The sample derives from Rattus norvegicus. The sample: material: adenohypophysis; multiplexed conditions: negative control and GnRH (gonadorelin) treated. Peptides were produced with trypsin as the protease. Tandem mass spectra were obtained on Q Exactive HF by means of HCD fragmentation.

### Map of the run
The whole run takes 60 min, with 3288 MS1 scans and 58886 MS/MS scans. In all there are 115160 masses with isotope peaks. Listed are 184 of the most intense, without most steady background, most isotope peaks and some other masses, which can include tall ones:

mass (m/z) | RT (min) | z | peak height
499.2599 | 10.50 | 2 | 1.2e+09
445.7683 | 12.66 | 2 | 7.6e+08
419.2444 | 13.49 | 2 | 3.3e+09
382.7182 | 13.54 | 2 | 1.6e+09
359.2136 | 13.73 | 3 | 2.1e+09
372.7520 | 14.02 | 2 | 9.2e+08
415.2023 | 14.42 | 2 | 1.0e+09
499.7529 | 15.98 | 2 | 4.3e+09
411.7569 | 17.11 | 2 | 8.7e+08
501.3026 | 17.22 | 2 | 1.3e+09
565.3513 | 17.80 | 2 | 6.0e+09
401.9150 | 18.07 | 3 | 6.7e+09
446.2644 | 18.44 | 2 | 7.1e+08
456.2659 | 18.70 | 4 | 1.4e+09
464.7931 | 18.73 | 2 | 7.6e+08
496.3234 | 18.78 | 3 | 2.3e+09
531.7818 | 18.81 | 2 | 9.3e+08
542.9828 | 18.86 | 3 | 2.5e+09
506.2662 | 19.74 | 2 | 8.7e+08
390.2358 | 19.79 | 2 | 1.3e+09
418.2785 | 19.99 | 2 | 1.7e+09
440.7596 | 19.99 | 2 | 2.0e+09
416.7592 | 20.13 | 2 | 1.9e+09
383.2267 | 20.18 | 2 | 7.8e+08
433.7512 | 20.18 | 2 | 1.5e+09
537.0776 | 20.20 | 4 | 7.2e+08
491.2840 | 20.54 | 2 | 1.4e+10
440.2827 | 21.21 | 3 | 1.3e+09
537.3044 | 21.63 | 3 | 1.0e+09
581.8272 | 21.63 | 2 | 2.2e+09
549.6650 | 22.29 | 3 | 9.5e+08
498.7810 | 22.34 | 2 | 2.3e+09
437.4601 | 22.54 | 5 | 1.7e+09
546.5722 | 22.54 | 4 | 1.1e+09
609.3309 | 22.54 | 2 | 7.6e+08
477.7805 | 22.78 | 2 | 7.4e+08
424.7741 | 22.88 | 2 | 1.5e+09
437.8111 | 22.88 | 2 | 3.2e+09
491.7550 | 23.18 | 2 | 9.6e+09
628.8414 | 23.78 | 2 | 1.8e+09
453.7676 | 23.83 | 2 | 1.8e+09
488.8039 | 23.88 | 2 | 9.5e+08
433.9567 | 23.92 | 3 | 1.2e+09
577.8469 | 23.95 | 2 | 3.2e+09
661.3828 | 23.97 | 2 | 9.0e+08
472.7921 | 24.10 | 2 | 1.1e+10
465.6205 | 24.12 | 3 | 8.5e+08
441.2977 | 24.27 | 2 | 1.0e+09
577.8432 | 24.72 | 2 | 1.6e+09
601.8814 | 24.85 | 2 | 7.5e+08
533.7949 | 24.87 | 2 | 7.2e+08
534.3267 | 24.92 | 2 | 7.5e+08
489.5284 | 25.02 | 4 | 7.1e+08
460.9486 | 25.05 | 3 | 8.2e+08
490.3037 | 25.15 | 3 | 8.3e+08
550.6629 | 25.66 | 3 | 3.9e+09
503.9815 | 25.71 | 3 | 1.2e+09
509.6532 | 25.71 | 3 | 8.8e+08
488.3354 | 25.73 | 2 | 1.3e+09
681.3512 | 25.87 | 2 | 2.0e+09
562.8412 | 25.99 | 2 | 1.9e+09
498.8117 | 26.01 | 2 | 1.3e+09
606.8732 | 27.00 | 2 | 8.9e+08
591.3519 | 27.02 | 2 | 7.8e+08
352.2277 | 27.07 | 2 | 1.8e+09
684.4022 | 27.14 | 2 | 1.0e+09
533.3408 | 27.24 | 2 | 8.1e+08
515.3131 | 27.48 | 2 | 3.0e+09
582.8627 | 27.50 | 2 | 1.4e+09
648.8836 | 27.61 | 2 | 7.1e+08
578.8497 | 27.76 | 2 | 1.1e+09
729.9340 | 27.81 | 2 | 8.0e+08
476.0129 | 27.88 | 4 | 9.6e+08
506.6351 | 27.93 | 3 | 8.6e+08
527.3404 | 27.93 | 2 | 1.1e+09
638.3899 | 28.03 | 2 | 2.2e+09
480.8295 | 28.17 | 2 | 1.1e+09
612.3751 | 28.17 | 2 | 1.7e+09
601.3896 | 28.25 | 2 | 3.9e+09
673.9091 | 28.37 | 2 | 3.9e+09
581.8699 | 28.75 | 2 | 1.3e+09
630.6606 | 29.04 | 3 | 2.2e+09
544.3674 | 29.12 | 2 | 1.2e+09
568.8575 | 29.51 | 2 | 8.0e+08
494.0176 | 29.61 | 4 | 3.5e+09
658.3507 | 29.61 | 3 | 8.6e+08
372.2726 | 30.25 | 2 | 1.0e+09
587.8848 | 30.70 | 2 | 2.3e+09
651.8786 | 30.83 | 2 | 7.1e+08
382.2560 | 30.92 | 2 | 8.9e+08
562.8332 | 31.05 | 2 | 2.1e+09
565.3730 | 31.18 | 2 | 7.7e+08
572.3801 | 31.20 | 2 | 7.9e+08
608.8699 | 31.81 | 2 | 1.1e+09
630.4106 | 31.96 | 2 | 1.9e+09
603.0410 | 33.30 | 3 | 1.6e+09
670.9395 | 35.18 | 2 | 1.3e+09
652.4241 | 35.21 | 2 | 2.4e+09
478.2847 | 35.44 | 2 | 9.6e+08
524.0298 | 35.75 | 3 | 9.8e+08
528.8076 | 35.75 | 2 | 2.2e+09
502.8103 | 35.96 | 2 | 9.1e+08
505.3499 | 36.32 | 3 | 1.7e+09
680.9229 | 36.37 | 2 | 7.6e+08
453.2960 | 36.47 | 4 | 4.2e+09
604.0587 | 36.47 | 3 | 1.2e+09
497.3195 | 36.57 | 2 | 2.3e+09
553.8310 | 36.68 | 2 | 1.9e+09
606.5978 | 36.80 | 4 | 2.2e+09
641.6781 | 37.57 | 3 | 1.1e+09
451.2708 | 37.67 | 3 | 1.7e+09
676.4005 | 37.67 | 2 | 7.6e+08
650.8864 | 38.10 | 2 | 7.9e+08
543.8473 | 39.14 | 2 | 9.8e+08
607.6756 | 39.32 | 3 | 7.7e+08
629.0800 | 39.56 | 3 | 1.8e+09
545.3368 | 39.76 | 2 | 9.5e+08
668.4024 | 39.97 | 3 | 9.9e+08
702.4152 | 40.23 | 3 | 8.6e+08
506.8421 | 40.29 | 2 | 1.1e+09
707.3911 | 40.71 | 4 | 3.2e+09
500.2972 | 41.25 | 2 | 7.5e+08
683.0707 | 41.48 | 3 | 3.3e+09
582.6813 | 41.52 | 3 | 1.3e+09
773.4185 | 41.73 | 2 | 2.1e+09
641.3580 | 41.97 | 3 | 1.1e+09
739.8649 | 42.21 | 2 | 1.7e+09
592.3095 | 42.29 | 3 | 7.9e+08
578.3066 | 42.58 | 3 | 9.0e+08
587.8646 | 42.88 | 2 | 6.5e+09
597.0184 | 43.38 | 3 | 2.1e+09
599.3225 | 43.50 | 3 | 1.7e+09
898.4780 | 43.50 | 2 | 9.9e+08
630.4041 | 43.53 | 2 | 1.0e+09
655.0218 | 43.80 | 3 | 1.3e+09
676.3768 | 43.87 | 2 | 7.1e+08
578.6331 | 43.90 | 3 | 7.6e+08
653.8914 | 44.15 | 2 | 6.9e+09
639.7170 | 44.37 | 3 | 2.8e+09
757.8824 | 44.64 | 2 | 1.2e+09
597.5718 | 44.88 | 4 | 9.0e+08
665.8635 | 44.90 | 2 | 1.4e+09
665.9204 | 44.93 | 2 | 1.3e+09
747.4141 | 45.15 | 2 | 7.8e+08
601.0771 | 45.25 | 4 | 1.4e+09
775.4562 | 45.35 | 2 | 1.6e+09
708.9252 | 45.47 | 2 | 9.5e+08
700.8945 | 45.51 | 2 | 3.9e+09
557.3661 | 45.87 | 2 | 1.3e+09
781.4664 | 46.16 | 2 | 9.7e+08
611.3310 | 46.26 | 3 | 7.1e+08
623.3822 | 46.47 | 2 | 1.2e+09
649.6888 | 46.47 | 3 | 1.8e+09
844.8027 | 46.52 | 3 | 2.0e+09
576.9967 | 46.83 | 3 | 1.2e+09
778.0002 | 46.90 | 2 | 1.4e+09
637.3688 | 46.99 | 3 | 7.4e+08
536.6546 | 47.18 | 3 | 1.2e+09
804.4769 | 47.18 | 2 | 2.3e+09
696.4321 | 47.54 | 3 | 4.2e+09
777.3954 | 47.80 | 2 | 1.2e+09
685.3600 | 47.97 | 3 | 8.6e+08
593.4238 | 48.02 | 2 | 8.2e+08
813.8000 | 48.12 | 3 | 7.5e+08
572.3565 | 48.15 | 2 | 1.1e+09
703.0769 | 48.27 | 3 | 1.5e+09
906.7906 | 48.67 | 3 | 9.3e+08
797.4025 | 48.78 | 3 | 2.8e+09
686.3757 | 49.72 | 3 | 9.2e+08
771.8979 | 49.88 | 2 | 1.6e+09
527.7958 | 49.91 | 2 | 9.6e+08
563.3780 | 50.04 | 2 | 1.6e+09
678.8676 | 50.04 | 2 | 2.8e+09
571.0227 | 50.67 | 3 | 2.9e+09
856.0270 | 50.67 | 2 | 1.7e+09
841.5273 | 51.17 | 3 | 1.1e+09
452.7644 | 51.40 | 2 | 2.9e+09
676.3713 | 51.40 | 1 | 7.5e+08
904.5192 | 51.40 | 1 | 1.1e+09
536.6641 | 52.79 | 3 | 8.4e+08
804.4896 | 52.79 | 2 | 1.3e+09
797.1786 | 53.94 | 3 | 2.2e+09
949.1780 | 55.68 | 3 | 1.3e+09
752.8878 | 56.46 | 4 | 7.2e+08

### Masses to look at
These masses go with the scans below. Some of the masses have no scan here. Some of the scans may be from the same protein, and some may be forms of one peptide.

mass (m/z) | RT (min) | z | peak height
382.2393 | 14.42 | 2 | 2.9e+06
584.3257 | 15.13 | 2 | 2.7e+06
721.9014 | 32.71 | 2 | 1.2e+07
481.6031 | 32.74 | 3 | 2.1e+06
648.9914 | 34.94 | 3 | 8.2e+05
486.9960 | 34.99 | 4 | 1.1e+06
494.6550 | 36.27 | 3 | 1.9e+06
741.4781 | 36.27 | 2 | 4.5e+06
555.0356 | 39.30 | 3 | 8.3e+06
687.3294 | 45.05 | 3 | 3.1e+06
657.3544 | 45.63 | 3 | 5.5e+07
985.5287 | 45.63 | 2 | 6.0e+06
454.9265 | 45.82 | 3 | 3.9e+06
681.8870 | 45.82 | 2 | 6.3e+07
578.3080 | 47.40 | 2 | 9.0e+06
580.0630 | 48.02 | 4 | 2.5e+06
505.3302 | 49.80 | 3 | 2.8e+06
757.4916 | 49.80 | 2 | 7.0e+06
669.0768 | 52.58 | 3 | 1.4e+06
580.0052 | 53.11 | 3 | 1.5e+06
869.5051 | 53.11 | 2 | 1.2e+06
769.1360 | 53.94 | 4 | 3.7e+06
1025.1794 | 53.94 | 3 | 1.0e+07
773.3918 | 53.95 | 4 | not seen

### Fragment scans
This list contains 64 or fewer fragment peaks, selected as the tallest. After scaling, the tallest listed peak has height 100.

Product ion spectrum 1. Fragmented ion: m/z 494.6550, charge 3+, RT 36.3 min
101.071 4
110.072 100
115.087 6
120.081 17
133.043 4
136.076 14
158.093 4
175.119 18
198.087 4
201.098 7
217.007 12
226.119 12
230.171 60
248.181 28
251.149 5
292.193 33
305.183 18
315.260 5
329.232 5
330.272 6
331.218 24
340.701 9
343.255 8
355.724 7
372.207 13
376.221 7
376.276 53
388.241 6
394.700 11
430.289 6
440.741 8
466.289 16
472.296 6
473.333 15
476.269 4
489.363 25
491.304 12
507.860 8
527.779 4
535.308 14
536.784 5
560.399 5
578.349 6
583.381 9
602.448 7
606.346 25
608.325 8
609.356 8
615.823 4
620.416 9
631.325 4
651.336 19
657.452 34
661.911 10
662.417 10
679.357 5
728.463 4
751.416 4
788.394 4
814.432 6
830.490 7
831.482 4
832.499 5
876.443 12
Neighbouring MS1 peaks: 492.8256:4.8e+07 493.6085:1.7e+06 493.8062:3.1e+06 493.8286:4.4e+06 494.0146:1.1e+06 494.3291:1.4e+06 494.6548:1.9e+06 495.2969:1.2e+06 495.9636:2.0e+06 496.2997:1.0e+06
Ions assigned: 101.07 is immonium Q, 230.17 is whole tag, 329.23 is y4 2+, 376.28 is y1, 489.36 is y2, 507.86 is y5 2+, 560.40 is y3, 620.42 is y7 2+, 657.45 is y4
Best candidate: [Acetyl]-SLPQK[TMT6plex]PALK[TMT6plex] (prob. 0.99)
Likely also present: [TMT6plex]-GTFAHLSELHC[Carbamidomethyl]DK[TMT6plex] (4+), giving 388.24 is b2, 491.30 is y2, 535.31 is b3, 606.35 is b4, 651.34 is y3, 788.39 is y4

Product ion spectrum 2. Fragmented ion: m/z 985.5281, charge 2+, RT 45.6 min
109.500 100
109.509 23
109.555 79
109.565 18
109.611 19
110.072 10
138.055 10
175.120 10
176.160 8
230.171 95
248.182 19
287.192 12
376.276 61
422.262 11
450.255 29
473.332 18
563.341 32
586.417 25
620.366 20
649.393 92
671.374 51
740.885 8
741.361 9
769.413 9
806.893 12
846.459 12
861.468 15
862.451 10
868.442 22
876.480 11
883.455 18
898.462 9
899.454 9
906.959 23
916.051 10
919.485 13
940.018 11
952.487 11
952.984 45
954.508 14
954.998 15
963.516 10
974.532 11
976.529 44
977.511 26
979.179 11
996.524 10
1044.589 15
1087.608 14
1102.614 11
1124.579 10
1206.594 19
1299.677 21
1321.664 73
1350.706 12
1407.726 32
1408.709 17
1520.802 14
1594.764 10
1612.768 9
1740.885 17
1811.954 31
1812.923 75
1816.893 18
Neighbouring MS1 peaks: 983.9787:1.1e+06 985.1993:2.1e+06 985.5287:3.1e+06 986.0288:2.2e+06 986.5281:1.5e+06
Ions assigned: 230.17 is whole tag, 287.19 is b1, 376.28 is y1, 422.26 is a2, 450.26 is b2, 563.34 is b3, 620.37 is b4, 649.39 is y3, 846.46 is b6, 883.46 is y5, 974.53 is b7, 976.53 is precursor-H2O 2+, 996.52 is y6, 1087.61 is b8, 1124.58 is y7, 1321.66 is b10, 1350.71 is y9, 1407.73 is y10, 1520.80 is y11, 1594.76 is b12
Best candidate: [TMT6plex]-GYLGPEQLPDC[Carbamidomethyl]LK[TMT6plex] with a sodium ion in place of a proton (+21.982 Da); the site is not settled (prob. 0.90)

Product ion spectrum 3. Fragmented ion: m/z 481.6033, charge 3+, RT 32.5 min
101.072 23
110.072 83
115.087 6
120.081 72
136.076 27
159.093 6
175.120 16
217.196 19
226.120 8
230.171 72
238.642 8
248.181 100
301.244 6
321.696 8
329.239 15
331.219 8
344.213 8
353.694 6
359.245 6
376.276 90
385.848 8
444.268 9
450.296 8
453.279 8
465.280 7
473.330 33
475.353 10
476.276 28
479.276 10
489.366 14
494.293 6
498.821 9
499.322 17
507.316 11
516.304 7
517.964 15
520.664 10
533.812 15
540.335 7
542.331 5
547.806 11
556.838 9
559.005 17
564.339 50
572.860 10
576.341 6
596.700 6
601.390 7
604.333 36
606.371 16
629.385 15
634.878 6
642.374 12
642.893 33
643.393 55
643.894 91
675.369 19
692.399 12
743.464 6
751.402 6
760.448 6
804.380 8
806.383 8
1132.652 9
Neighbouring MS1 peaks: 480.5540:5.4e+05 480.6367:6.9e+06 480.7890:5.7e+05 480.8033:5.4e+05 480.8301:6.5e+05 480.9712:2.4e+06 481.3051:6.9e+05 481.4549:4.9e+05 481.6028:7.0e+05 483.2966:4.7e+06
Ions assigned: 101.07 is immonium Q, 120.08 is immonium F, 230.17 is whole tag, 301.24 is a1, 329.24 is b1, 376.28 is y1, 476.28 is b2, 507.32 is y2, 540.34 is b3-CH4SO, 564.34 is y3, 576.34 is a3, 604.33 is b3, 675.37 is y4-NH3, 692.40 is y4, 751.40 is b4
Best candidate: [TMT6plex]-VM[Oxidation]QFQGMK[TMT6plex] (prob. 0.99)

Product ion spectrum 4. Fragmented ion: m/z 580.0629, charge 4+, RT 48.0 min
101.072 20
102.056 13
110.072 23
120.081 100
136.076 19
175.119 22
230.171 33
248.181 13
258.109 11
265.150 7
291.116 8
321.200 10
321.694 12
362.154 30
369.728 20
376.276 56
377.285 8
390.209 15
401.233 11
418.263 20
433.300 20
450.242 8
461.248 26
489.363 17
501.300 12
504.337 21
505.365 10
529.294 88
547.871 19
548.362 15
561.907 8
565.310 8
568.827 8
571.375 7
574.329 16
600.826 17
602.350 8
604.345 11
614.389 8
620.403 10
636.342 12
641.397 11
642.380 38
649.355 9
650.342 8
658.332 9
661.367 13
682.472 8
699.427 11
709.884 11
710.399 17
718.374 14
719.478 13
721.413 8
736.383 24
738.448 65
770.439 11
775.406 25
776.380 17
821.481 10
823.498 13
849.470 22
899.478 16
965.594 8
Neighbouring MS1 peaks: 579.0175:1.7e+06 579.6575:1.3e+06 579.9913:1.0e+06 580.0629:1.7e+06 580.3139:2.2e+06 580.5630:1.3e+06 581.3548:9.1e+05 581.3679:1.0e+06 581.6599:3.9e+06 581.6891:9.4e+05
Ions assigned: 101.07 is immonium Q, 102.06 is immonium E, 110.07 is immonium H, 120.08 is immonium F, 230.17 is whole tag, 258.11 is internal QE, 321.20 is y3 2+, 369.73 is y4 2+, 376.28 is y1, 401.23 is b2, 501.30 is a3, 504.34 is y2, 529.29 is b3, 565.31 is y7 2+, 568.83 is y8-CH4SO 2+, 600.83 is y8 2+, 604.35 is y9-CH4SO 2+, 636.34 is y9 2+, 641.40 is y3, 642.38 is b4, 709.88 is y10 2+, 721.41 is y4-NH3, 738.45 is y4, 770.44 is b5, 821.48 is y5-CH4SO, 899.48 is b6
Best candidate: [TMT6plex]-GNQLQEFAAMLM[Oxidation]PHQK[TMT6plex] (prob. 0.55); or [TMT6plex]-GNQLQEFAAM[Oxidation]LMPHQK[TMT6plex] (prob. 0.45)

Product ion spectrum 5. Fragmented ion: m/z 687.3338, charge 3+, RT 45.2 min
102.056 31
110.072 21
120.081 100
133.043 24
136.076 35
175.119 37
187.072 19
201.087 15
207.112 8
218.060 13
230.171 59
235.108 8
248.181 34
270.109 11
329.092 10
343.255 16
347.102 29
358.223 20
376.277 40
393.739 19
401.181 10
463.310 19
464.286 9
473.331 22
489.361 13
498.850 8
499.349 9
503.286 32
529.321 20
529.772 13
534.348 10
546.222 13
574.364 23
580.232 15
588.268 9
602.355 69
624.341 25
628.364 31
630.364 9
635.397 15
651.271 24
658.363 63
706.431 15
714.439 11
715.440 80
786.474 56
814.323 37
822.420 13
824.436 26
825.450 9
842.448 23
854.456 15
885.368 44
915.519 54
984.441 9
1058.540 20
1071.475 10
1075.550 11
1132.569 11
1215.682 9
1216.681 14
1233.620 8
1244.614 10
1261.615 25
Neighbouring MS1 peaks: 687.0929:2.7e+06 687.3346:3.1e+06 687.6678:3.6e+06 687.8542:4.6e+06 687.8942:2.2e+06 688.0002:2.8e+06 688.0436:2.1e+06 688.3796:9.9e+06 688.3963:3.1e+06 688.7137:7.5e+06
Ions assigned: 102.06 is immonium E, 120.08 is immonium F, 133.04 is immonium C(cam), 136.08 is immonium Y, 175.12 is y1, 230.17 is whole tag, 529.32 is b3, 580.23 is y4, 630.36 is a4, 651.27 is y5, 658.36 is b4, 824.44 is b6-H2O, 842.45 is b6, 885.37 is y7, 984.44 is y8, 1058.54 is b8-H2O, 1071.48 is y9
Best candidate: [TMT6plex]-AIDEPSFSVAYANMC[Carbamidomethyl]R (prob. 0.98)

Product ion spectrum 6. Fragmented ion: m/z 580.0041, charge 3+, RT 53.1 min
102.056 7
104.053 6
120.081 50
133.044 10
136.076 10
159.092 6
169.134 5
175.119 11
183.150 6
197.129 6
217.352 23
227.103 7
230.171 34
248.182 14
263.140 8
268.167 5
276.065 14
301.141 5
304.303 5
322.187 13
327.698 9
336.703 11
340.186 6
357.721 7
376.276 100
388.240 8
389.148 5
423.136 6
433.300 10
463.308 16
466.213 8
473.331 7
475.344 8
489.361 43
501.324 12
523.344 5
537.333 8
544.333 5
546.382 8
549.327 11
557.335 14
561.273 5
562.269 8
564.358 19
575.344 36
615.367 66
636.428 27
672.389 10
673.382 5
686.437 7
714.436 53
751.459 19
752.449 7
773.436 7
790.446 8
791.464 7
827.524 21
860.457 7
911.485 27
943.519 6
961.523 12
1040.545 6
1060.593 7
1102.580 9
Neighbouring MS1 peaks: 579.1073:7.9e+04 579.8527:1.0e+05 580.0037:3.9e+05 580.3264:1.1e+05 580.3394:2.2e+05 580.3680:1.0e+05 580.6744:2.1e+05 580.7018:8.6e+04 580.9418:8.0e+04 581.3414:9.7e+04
Ions assigned: 120.08 is immonium F, 133.04 is immonium C(cam), 230.17 is whole tag, 276.07 is internal C[Carbamidomethyl]D, 376.28 is y1, 388.24 is b2, 389.15 is internal LC[Carbamidomethyl]D, 423.14 is internal C[Carbamidomethyl]DF, 473.33 is a3, 489.36 is y2, 501.32 is b3, 615.37 is b4, 636.43 is y3, 686.44 is a5, 714.44 is b5, 751.46 is y4, 827.52 is b6, 911.49 is y5, 1102.58 is b8
Best candidate: [TMT6plex]-SAINVLC[Carbamidomethyl]DFLK[TMT6plex] (prob. 0.99)

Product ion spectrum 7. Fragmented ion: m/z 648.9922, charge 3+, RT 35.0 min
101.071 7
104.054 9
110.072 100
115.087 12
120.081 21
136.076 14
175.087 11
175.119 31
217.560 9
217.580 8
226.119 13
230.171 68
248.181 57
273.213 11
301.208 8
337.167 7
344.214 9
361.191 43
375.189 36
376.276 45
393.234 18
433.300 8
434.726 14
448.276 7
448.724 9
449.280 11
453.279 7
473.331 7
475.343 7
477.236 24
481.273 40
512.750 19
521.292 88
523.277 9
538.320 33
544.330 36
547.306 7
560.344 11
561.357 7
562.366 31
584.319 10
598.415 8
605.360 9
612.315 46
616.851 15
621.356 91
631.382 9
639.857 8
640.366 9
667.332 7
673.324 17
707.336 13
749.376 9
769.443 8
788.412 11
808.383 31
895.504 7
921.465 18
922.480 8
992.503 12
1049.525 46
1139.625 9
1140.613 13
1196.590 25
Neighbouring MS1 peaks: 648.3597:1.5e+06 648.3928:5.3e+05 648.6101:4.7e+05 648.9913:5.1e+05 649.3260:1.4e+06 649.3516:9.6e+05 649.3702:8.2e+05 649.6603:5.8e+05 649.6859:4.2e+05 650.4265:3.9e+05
Ions assigned: 104.05 is immonium M, 110.07 is immonium H, 120.08 is immonium F, 175.12 is y1, 230.17 is whole tag, 344.21 is b1, 375.19 is b4 2+, 448.72 is b5 2+, 453.28 is a2, 477.24 is b6 2+, 481.27 is b2, 512.75 is b7 2+, 547.31 is y5, 584.32 is a3, 612.32 is b3, 667.33 is y12 2+, 707.34 is y6, 749.38 is b4, 808.38 is y7, 921.47 is y8, 992.50 is y9, 1049.53 is y10, 1196.59 is y11
Best candidate: [TMT6plex]-NHMHFGAITC[Carbamidomethyl]AMGIR (prob. 0.99)

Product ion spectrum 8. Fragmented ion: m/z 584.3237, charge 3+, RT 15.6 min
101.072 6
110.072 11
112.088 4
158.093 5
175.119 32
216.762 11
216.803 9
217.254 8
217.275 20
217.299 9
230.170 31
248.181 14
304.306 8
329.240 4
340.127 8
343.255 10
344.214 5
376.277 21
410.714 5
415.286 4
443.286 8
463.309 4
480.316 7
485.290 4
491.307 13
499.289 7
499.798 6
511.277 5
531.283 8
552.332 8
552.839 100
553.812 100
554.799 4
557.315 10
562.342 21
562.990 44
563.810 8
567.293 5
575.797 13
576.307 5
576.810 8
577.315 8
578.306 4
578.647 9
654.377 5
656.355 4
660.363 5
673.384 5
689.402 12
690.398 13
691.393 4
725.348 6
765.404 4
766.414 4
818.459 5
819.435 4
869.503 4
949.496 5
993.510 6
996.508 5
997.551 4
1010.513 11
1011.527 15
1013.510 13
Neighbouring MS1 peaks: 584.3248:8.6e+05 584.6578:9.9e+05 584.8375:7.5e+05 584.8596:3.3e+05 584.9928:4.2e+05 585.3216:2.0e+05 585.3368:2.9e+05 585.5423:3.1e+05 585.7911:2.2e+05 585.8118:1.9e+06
Ions assigned: 101.07 is immonium Q, 112.09 is immonium R-NH3, 230.17 is whole tag, 376.28 is y1, 410.71 is b5 2+, 491.31 is y2, 531.28 is b7 2+, 562.34 is y3, 562.99 is precursor-CH4SO 3+, 578.65 is precursor-NH3 3+, 656.36 is b4-NH3, 673.38 is b4, 690.40 is y4, 818.46 is y5, 869.50 is b6-CH4SO
Best candidate: [TMT6plex]-RAESM[Oxidation]LQQADK[TMT6plex] (prob. 0.90)

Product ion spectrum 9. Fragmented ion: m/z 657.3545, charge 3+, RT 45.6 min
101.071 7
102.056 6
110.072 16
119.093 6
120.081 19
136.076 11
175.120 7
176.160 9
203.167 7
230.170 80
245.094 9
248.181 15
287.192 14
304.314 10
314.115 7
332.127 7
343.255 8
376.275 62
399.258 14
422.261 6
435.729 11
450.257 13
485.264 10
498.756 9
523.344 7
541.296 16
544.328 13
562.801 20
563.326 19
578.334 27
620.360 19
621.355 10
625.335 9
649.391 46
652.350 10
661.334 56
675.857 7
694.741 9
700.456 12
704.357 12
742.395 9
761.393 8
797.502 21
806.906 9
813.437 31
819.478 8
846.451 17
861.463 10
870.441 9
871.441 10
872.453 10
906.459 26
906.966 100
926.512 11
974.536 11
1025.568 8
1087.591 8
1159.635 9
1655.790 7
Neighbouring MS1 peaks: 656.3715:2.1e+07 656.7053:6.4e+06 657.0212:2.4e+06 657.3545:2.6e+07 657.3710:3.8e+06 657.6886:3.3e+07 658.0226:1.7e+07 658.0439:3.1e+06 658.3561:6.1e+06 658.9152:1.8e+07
Same neutral mass as scan 2, in a different charge state and at about the same time. Recurring here: scan 2's b1, b2, b4, b6, b8, y1 and y3.
Ions assigned: 101.07 is immonium Q, 102.06 is immonium E, 136.08 is immonium Y, 230.17 is whole tag, 287.19 is b1, 376.28 is y1, 422.26 is a2, 450.26 is b2, 562.80 is y7 2+, 620.36 is b4, 649.39 is y3, 675.86 is y9 2+, 704.36 is y10 2+, 846.45 is b6, 1087.59 is b8
Best candidate: [TMT6plex]-GYLGPEQLPDC[Carbamidomethyl]LK[TMT6plex] with a sodium ion in place of a proton (+21.982 Da); the site is not settled (prob. 0.90)

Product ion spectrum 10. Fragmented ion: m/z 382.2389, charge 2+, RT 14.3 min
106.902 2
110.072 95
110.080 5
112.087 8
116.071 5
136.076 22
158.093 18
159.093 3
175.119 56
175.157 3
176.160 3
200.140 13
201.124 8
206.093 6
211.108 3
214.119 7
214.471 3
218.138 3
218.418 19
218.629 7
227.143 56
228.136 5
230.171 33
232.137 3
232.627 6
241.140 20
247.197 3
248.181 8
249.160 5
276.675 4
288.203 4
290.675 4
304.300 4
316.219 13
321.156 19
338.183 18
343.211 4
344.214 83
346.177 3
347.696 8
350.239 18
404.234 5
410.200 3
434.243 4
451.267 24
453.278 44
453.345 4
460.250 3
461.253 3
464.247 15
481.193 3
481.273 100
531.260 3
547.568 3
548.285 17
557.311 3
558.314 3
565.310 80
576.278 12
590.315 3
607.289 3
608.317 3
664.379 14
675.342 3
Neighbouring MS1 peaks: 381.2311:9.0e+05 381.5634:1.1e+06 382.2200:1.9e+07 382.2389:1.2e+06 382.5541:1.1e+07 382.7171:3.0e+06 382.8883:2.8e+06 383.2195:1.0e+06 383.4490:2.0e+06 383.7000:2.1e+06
Ions assigned: no ion series assigned
Best candidate: none found

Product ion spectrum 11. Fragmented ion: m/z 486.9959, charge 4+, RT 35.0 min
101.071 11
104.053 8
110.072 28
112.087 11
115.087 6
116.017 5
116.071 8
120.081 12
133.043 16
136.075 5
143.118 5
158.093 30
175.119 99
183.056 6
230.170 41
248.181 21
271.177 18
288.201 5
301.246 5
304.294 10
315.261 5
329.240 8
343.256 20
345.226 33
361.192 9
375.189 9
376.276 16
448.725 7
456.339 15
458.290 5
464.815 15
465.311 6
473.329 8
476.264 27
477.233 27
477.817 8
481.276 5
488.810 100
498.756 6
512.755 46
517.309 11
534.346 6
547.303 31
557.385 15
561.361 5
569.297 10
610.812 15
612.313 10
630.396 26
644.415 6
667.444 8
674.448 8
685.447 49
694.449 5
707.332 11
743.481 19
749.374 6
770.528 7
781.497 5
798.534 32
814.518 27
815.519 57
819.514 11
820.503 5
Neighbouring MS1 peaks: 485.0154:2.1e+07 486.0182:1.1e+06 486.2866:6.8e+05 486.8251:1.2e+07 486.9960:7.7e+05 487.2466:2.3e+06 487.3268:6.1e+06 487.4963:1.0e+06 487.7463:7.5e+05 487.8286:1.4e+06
The same neutral mass as scan 7, at another charge and at about the same time. The peaks in common include scan 7's b4, b4 2+, b5 2+, b6 2+, b7 2+, y1, y5 and y6.
Ions assigned: 104.05 is immonium M, 110.07 is immonium H, 112.09 is immonium R-NH3, 120.08 is immonium F, 133.04 is immonium C(cam), 158.09 is y1-NH3, 175.12 is y1, 230.17 is whole tag, 271.18 is y2-NH3, 288.20 is y2, 345.23 is y3, 375.19 is b4 2+, 448.73 is b5 2+, 476.26 is y4, 477.23 is b6 2+, 481.28 is b2, 512.76 is b7 2+, 547.30 is y5, 569.30 is b8 2+, 610.81 is b9-H2O 2+, 612.31 is b3, 707.33 is y6, 749.37 is b4
Best candidate: [TMT6plex]-NHMHFGAITC[Carbamidomethyl]AMGIR (prob. 0.99)

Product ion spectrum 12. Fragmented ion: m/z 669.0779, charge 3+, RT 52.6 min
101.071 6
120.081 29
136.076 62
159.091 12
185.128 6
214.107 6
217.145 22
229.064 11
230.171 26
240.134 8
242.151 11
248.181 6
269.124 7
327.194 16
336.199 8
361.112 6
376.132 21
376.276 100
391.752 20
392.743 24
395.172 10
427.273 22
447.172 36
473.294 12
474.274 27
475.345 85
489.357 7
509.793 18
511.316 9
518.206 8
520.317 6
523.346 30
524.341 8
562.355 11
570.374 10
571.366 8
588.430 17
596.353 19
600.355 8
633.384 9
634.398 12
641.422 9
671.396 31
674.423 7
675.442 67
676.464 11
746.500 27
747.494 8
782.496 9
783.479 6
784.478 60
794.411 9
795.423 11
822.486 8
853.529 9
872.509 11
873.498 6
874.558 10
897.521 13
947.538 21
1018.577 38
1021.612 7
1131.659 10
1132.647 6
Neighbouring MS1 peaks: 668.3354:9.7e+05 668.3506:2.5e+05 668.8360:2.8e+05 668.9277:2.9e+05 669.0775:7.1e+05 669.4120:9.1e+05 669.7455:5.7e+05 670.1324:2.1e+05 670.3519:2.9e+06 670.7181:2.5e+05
Ions assigned: 101.07 is immonium Q, 136.08 is immonium Y, 230.17 is whole tag, 376.28 is y1, 475.35 is y2, 588.43 is y3, 600.36 is b3, 671.40 is b4, 746.50 is y5, 784.48 is b5, 874.56 is y6, 947.54 is b6, 1018.58 is b7, 1131.66 is b8
Best candidate: [TMT6plex]-ELQALYALQASIVK[TMT6plex] (prob. 0.99)

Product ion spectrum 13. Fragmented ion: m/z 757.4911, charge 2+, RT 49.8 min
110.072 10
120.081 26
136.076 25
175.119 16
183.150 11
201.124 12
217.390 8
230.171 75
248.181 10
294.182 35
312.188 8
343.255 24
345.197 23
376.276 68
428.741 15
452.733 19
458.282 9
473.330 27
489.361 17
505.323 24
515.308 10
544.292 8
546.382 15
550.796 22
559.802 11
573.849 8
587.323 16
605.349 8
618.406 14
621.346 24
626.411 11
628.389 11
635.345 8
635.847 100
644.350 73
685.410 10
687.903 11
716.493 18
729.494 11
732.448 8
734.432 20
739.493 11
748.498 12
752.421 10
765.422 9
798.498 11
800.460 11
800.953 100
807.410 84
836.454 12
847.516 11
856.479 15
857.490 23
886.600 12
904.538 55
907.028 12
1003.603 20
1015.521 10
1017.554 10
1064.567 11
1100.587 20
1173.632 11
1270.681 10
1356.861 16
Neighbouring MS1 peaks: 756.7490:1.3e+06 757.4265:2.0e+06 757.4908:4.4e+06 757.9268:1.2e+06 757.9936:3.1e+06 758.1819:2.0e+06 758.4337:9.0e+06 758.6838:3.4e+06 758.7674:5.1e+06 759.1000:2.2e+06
Ions assigned: 230.17 is whole tag, 345.20 is b1, 376.28 is y1, 458.28 is b2, 489.36 is y2, 515.31 is b3, 546.38 is y3, 628.39 is b4, 685.41 is b5, 716.49 is y5, 798.50 is b6, 886.60 is y7
Best candidate: [TMT6plex]-DLGLGLGLGLK[TMT6plex] (prob. 0.99)
Likely also present: [TMT6plex]-LC[Carbamidomethyl]YVALDFEQEM[Oxidation]ATAASSSSLEK[TMT6plex] (4+), giving 505.32 is y2, 618.41 is y3, 765.42 is b4, 836.45 is b5, 1064.57 is b7

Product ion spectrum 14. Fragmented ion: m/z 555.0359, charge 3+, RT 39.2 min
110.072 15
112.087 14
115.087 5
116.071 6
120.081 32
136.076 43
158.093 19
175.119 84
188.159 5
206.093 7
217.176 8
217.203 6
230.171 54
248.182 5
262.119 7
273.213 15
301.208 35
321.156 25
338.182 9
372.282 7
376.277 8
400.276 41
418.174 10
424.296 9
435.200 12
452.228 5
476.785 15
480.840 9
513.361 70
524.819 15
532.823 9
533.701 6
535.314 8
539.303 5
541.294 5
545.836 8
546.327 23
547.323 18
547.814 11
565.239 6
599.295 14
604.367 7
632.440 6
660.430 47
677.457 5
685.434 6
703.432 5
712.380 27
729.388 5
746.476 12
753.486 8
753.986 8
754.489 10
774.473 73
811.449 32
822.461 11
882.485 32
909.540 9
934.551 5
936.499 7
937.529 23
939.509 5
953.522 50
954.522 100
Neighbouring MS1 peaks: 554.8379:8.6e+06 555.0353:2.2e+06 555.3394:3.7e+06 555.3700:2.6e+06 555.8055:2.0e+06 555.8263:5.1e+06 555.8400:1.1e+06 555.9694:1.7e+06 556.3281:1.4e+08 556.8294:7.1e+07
Ions assigned: 120.08 is immonium F, 230.17 is whole tag, 376.28 is y1, 424.30 is b3 2+, 480.84 is b4 2+, 604.37 is y3, 703.43 is y4
Best candidate: [TMT6plex]-K[TMT6plex]LFLVNNK[TMT6plex] (prob. 0.90)

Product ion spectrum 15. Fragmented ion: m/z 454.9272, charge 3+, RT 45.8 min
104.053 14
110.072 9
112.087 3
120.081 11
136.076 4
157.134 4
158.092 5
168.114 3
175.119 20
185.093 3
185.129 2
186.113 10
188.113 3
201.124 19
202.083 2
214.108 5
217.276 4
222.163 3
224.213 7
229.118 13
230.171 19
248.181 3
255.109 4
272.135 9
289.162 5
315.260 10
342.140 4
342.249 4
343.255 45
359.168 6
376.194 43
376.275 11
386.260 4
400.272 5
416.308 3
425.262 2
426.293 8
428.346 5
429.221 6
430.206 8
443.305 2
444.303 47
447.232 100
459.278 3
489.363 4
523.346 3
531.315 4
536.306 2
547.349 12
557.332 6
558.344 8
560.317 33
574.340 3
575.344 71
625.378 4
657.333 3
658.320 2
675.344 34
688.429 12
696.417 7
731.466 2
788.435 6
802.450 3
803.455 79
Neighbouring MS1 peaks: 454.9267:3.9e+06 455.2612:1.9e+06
Ions assigned: 104.05 is immonium M, 112.09 is immonium R-NH3, 157.13 is internal IA-CO, 158.09 is y1-NH3, 175.12 is y1, 185.13 is internal IA, 201.12 is internal LD-CO, 202.08 is internal SN, 229.12 is internal LD, 230.17 is whole tag, 272.14 is y2-NH3, 289.16 is y2, 315.26 is a1, 343.26 is b1, 359.17 is y3-NH3, 376.19 is y3, 416.31 is a2, 426.29 is b2-H2O, 429.22 is y4-H2O, 430.21 is y4-NH3, 444.30 is b2, 447.23 is y4, 547.35 is a3, 557.33 is b3-H2O, 560.32 is y5, 575.34 is b3, 657.33 is y6-H2O, 658.32 is y6-NH3, 675.34 is y6, 688.43 is b4, 788.44 is y7, 803.46 is b5
Best candidate: [TMT6plex]-LTMLDIASNR (prob. 0.99)

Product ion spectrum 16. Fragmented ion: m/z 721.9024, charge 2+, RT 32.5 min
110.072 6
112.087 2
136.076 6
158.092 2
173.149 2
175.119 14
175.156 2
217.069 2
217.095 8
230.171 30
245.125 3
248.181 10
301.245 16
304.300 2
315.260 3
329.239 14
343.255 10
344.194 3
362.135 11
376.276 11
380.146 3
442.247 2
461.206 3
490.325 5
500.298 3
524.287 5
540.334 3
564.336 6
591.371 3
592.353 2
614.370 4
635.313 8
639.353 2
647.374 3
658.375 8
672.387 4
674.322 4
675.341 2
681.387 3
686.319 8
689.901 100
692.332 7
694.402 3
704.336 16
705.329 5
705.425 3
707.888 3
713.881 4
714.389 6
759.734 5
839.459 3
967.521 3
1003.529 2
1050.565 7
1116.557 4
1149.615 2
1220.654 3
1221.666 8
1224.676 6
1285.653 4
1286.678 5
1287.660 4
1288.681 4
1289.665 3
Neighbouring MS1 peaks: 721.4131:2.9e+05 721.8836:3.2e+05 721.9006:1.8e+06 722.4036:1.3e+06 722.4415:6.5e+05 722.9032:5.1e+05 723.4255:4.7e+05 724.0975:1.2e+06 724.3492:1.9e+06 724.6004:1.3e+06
Same neutral mass as scan 3, at another charge and at about the same time. Shared peaks include scan 3's b1, y1 and y3.
Ions assigned: 230.17 is whole tag, 301.25 is a1, 329.24 is b1, 376.28 is y1, 540.33 is b3-CH4SO, 564.34 is y3, 689.90 is precursor-CH4SO 2+, 839.46 is y5, 967.52 is y6
Best candidate: [TMT6plex]-VM[Oxidation]QFQGMK[TMT6plex] (prob. 0.90)

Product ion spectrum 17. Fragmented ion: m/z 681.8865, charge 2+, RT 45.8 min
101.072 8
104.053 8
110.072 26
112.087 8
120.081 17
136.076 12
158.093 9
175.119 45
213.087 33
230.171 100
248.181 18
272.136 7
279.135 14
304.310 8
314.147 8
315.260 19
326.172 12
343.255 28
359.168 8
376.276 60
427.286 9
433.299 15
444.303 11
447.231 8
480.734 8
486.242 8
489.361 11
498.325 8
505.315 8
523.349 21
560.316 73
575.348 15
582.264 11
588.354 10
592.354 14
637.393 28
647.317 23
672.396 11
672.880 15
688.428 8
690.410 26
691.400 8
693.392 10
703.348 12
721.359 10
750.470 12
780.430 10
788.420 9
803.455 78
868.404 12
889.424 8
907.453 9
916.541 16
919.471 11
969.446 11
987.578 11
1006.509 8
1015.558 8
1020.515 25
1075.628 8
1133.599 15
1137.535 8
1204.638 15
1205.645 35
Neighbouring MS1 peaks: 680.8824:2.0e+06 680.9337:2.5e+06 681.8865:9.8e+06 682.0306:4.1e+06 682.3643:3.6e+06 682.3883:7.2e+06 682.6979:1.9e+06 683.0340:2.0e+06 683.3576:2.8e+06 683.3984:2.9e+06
Same neutral mass as scan 15, in a different charge state and at about the same time. The peaks in common include scan 15's b1, b2, b3, b4, b5, y1, y4 and y5.
Ions assigned: 104.05 is immonium M, 112.09 is immonium R-NH3, 158.09 is y1-NH3, 175.12 is y1, 230.17 is whole tag, 272.14 is y2-NH3, 315.26 is a1, 343.26 is b1, 359.17 is y3-NH3, 444.30 is b2, 447.23 is y4, 560.32 is y5, 575.35 is b3, 672.88 is precursor-H2O 2+, 688.43 is b4, 803.46 is b5, 916.54 is b6, 919.47 is y8, 987.58 is b7, 1020.52 is y9
Best candidate: [TMT6plex]-LTMLDIASNR (prob. 0.99)
Likely also present: [TMT6plex]-STESSM[Oxidation]TPDLLNFK[TMT6plex] (3+), giving 376.28 is y1, 523.35 is y2, 637.39 is y3, 721.36 is b5, 750.47 is y4, 969.45 is b7

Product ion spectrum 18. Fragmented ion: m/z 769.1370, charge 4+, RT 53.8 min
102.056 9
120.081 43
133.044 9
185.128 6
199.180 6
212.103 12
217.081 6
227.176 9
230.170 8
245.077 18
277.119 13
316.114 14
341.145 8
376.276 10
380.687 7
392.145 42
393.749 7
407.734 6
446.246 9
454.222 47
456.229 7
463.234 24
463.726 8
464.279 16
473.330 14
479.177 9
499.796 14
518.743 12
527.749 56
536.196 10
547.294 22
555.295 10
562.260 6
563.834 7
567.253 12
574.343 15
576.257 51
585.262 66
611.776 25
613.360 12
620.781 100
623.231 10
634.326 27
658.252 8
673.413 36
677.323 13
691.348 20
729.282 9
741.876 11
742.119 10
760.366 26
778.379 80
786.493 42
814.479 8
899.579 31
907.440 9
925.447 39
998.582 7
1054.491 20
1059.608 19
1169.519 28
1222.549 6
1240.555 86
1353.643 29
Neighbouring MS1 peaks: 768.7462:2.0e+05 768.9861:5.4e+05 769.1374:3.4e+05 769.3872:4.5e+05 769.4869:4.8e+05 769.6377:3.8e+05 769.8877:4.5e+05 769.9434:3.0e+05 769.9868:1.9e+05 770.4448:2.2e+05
Ions assigned: 102.06 is y1-H2O, 120.08 is immonium F, 133.04 is immonium C(cam), 217.08 is y2-H2O, 230.17 is whole tag, 574.34 is b4, 673.41 is b5, 786.49 is b6, 899.58 is b7, 1059.61 is b8
Best candidate: [TMT6plex]-GTSVVLIC[Carbamidomethyl]PQDGMEAIPNPFVQQQDT (prob. 0.60); or anything else (prob. 0.40)

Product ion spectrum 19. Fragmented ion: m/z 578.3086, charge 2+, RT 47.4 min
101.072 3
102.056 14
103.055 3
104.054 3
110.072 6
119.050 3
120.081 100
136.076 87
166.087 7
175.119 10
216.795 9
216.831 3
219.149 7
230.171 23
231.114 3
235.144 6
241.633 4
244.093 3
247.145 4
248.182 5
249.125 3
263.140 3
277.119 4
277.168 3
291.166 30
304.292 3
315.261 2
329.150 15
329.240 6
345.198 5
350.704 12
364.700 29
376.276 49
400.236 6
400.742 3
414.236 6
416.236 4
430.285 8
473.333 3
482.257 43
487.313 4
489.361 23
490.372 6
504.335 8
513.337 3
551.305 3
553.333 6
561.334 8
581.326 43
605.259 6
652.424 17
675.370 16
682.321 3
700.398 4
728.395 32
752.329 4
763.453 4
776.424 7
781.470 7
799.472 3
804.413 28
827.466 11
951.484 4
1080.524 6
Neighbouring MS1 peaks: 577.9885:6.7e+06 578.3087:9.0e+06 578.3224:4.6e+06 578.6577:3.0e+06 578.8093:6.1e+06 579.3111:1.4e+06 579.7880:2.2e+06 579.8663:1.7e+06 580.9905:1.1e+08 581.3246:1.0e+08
Ions assigned: 110.07 is immonium H, 120.08 is immonium F, 136.08 is immonium Y, 166.09 is y1, 219.15 is internal VF-CO, 230.17 is whole tag, 235.14 is internal VY-CO, 247.15 is internal VF, 263.14 is internal VY, 329.15 is y2, 345.20 is b1, 364.70 is b4 2+, 414.24 is b5 2+, 482.26 is b2, 553.33 is a3, 581.33 is b3, 700.40 is a4, 728.40 is b4, 799.47 is a5, 827.47 is b5
Best candidate: [TMT6plex]-DHVFVYF (prob. 0.98)

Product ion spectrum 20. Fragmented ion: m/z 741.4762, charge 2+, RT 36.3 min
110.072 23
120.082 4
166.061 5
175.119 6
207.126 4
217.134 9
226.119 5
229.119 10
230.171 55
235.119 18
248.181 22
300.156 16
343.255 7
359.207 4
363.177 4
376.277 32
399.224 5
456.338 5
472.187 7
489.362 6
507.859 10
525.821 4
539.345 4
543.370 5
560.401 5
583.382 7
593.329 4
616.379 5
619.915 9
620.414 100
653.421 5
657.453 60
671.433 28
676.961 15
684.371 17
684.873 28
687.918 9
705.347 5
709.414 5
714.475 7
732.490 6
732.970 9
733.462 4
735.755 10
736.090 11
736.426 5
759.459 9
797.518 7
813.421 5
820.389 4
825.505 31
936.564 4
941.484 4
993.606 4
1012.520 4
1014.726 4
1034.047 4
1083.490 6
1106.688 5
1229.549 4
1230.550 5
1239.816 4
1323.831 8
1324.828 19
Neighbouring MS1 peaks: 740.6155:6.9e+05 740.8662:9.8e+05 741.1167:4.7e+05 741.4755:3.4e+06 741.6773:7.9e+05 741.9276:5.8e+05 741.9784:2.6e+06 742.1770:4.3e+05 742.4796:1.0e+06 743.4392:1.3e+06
The same neutral mass as scan 1, at another charge and at about the same time. Shared peaks include scan 1's y1, y2, y3, y4, y5 2+ and y7 2+.
Ions assigned: 230.17 is whole tag, 376.28 is y1, 489.36 is y2, 507.86 is y5 2+, 543.37 is y3-NH3, 560.40 is y3, 583.38 is internal PQK[TMT6plex], 620.41 is y7 2+, 657.45 is y4, 676.96 is y8 2+, 732.97 is precursor-NH3 2+, 825.51 is b5, 993.61 is b7, 1014.73 is y5, 1106.69 is b8, 1239.82 is y7
Best candidate: [Acetyl]-SLPQK[TMT6plex]PALK[TMT6plex] (prob. 0.99)

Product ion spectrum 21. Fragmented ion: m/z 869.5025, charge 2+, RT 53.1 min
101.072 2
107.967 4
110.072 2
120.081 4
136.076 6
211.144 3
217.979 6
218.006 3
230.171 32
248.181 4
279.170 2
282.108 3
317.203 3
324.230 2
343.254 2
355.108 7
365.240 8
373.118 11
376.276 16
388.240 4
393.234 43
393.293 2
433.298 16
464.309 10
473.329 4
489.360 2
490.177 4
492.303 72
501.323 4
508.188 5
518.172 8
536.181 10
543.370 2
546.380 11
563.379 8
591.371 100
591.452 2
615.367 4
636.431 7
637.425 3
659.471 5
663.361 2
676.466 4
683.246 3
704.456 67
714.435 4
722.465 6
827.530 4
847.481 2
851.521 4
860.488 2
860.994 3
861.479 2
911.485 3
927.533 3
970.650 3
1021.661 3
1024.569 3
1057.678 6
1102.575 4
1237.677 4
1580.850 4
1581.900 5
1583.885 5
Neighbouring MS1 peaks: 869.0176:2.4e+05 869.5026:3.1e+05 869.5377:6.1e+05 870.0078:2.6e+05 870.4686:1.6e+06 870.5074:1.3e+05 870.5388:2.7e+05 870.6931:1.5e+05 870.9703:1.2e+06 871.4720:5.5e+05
Same neutral mass as scan 6, in a different charge state and at about the same time. The peaks in common include that scan's b3, b4, b5, b8, y1, y2, y3 and y5.
Ions assigned: 120.08 is immonium F, 230.17 is whole tag, 317.20 is b1, 376.28 is y1, 388.24 is b2, 473.33 is a3, 489.36 is y2, 501.32 is b3, 615.37 is b4, 636.43 is y3, 714.44 is b5, 860.99 is precursor-NH3 2+, 911.49 is y5, 1024.57 is y6, 1102.58 is b8, 1237.68 is y8
Best candidate: [TMT6plex]-SAINVLC[Carbamidomethyl]DFLK[TMT6plex] (prob. 0.90)

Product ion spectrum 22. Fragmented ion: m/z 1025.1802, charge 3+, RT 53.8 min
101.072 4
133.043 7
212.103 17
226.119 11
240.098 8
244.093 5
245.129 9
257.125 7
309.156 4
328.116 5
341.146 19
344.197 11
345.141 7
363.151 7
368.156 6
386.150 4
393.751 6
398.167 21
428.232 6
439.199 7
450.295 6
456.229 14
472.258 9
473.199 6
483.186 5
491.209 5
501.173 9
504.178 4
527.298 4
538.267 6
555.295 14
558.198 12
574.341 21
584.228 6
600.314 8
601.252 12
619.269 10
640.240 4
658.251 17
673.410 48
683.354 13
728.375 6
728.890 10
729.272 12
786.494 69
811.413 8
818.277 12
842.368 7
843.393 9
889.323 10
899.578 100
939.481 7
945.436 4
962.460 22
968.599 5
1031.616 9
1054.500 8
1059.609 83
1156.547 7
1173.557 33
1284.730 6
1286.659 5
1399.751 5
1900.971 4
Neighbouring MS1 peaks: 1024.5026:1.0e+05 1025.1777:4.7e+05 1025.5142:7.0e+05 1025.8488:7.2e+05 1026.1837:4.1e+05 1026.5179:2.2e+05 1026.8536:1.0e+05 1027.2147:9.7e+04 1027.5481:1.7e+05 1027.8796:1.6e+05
Ions assigned: 101.07 is immonium Q, 133.04 is immonium C(cam), 212.10 is internal PN, 226.12 is internal PQ, 244.09 is internal QD, 245.13 is internal PF, 257.13 is internal QQ, 309.16 is internal PNP, 341.15 is internal PQD, 344.20 is internal PFV, 345.14 is y3-H2O, 363.15 is y3, 386.15 is internal C[Carbamidomethyl]PQ, 398.17 is internal PQDG, 472.26 is internal PFVQ, 473.20 is y4-H2O, 491.21 is y4, 555.30 is internal PNPFV, 574.34 is b4, 600.31 is internal PFVQQ, 619.27 is y5, 658.25 is internal PQDGME, 673.41 is b5, 683.35 is internal PNPFVQ, 728.38 is internal PFVQQQ, 786.49 is b6, 899.58 is b7, 945.44 is y8-NH3, 962.46 is y8, 1031.62 is a8, 1059.61 is b8, 1173.56 is y10, 1284.73 is b10, 1399.75 is b11, 1900.97 is b16
Best candidate: [TMT6plex]-GTSVVLIC[Carbamidomethyl]PQDGMEAIPNPFVQQQDT (prob. 0.99)

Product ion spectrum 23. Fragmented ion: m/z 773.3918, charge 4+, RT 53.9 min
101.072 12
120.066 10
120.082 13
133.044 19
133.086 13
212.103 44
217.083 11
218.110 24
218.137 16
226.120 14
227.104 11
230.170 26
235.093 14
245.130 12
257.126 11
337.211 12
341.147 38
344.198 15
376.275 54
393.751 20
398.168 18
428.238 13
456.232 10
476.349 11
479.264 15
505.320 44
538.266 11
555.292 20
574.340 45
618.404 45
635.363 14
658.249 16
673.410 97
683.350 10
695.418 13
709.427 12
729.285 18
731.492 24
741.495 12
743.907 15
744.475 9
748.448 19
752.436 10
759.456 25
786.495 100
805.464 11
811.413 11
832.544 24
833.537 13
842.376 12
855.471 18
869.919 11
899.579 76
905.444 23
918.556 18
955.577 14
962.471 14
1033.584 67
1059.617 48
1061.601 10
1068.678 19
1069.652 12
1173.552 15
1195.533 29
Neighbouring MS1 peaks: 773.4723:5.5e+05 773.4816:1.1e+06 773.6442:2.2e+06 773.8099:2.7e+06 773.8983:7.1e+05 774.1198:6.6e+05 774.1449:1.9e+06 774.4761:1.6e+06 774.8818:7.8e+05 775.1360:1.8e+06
Ions assigned: 101.07 is immonium Q, 120.07 is y1, 120.08 is immonium F, 133.04 is immonium C(cam), 217.08 is y2-H2O, 230.17 is whole tag, 235.09 is y2, 341.15 is internal PQD, 344.20 is internal PFV, 398.17 is internal PQDG, 555.29 is internal PNPFV, 574.34 is b4, 673.41 is b5, 683.35 is internal PNPFVQ, 786.50 is b6, 899.58 is b7, 962.47 is y8, 1059.62 is b8, 1173.55 is y10
Best candidate: [TMT6plex]-GTSVVLIC[Carbamidomethyl]PQDGM[Oxidation]EAIPNPFVQQQDT via the M+1 peak (prob. 0.70); or [TMT6plex]-GTSVVLIC[Carbamidomethyl]P[Oxidation]QDGMEAIPNPFVQQQDT via the M+1 peak (prob. 0.15); or anything else (prob. 0.15)

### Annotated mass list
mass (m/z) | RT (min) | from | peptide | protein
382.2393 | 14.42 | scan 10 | unknown | -
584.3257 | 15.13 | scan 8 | [TMT6plex]-RAESM[Oxidation]LQQADK[TMT6plex] | Pls3
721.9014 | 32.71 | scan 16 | [TMT6plex]-VM[Oxidation]QFQGMK[TMT6plex] | Lgmn
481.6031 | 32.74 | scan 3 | [TMT6plex]-VM[Oxidation]QFQGMK[TMT6plex] | Lgmn
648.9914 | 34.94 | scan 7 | [TMT6plex]-NHMHFGAITC[Carbamidomethyl]AMGIR | Supt16h
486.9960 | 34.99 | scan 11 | [TMT6plex]-NHMHFGAITC[Carbamidomethyl]AMGIR | Supt16h
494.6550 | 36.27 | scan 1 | [Acetyl]-SLPQK[TMT6plex]PALK[TMT6plex] | Eif4g3
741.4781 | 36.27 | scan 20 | [Acetyl]-SLPQK[TMT6plex]PALK[TMT6plex] | Eif4g3
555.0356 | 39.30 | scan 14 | [TMT6plex]-K[TMT6plex]LFLVNNK[TMT6plex] | Ppp1r7
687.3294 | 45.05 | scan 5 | [TMT6plex]-AIDEPSFSVAYANMC[Carbamidomethyl]R | Eif4g3
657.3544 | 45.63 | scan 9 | [TMT6plex]-GYLGPEQLPDC[Carbamidomethyl]LK[TMT6plex] with a sodium ion in place of a proton (+21.982 Da) (unlocalised) | Mdh2
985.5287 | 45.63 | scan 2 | [TMT6plex]-GYLGPEQLPDC[Carbamidomethyl]LK[TMT6plex] and a sodium ion in place of a proton (+21.982 Da), position not fixed by the fragments | Mdh2
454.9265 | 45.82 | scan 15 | [TMT6plex]-LTMLDIASNR | Ppp1r7
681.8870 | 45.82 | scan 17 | [TMT6plex]-LTMLDIASNR | Ppp1r7
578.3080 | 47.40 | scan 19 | [TMT6plex]-DHVFVYF | Lgmn
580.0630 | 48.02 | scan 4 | [TMT6plex]-GNQLQEFAAMLM[Oxidation]PHQK[TMT6plex] (site uncertain) | Cops4
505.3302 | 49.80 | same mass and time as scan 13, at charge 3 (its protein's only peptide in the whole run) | [TMT6plex]-DLGLGLGLGLK[TMT6plex] | Rbm42 (rests on one peptide)
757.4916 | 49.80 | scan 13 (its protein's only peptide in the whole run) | [TMT6plex]-DLGLGLGLGLK[TMT6plex] | Rbm42 (rests on one peptide)
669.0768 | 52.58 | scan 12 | [TMT6plex]-ELQALYALQASIVK[TMT6plex] | Eif4g3
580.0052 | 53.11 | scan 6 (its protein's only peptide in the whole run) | [TMT6plex]-SAINVLC[Carbamidomethyl]DFLK[TMT6plex] | Oas1a (rests on one peptide)
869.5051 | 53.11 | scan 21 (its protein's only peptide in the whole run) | [TMT6plex]-SAINVLC[Carbamidomethyl]DFLK[TMT6plex] | Oas1a (rests on one peptide)
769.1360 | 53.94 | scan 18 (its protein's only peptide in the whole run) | [TMT6plex]-GTSVVLIC[Carbamidomethyl]PQDGMEAIPNPFVQQQDT (uncertain) | Lsm7, if the peptide is right (rests on one peptide)
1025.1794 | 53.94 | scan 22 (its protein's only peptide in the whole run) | [TMT6plex]-GTSVVLIC[Carbamidomethyl]PQDGMEAIPNPFVQQQDT | Lsm7 (rests on one peptide)
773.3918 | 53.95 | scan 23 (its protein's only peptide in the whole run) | [TMT6plex]-GTSVVLIC[Carbamidomethyl]PQDGM[Oxidation]EAIPNPFVQQQDT via the M+1 peak (site uncertain) | Lsm7 (rests on one peptide)

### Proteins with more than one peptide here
- Scans 1, 5, 12 and 20: 3 peptides of Eukaryotic translation initiation factor 4 gamma, 3 (Eif4g3, A0A8I6APR0). These scans cover residues 2-10, 968-983 and 1656-1669 of its 1734 residues.
- Scans 3, 16 and 19: 2 peptides of Legumain (Lgmn, Q9R0J8). These scans cover residues 141-147 and 282-289 of its 435 residues.
- Scans 14, 15 and 17: 2 peptides of Protein phosphatase 1 regulatory subunit 7 (Ppp1r7, Q5HZV9). These scans cover residues 168-175 and 276-285 of its 360 residues.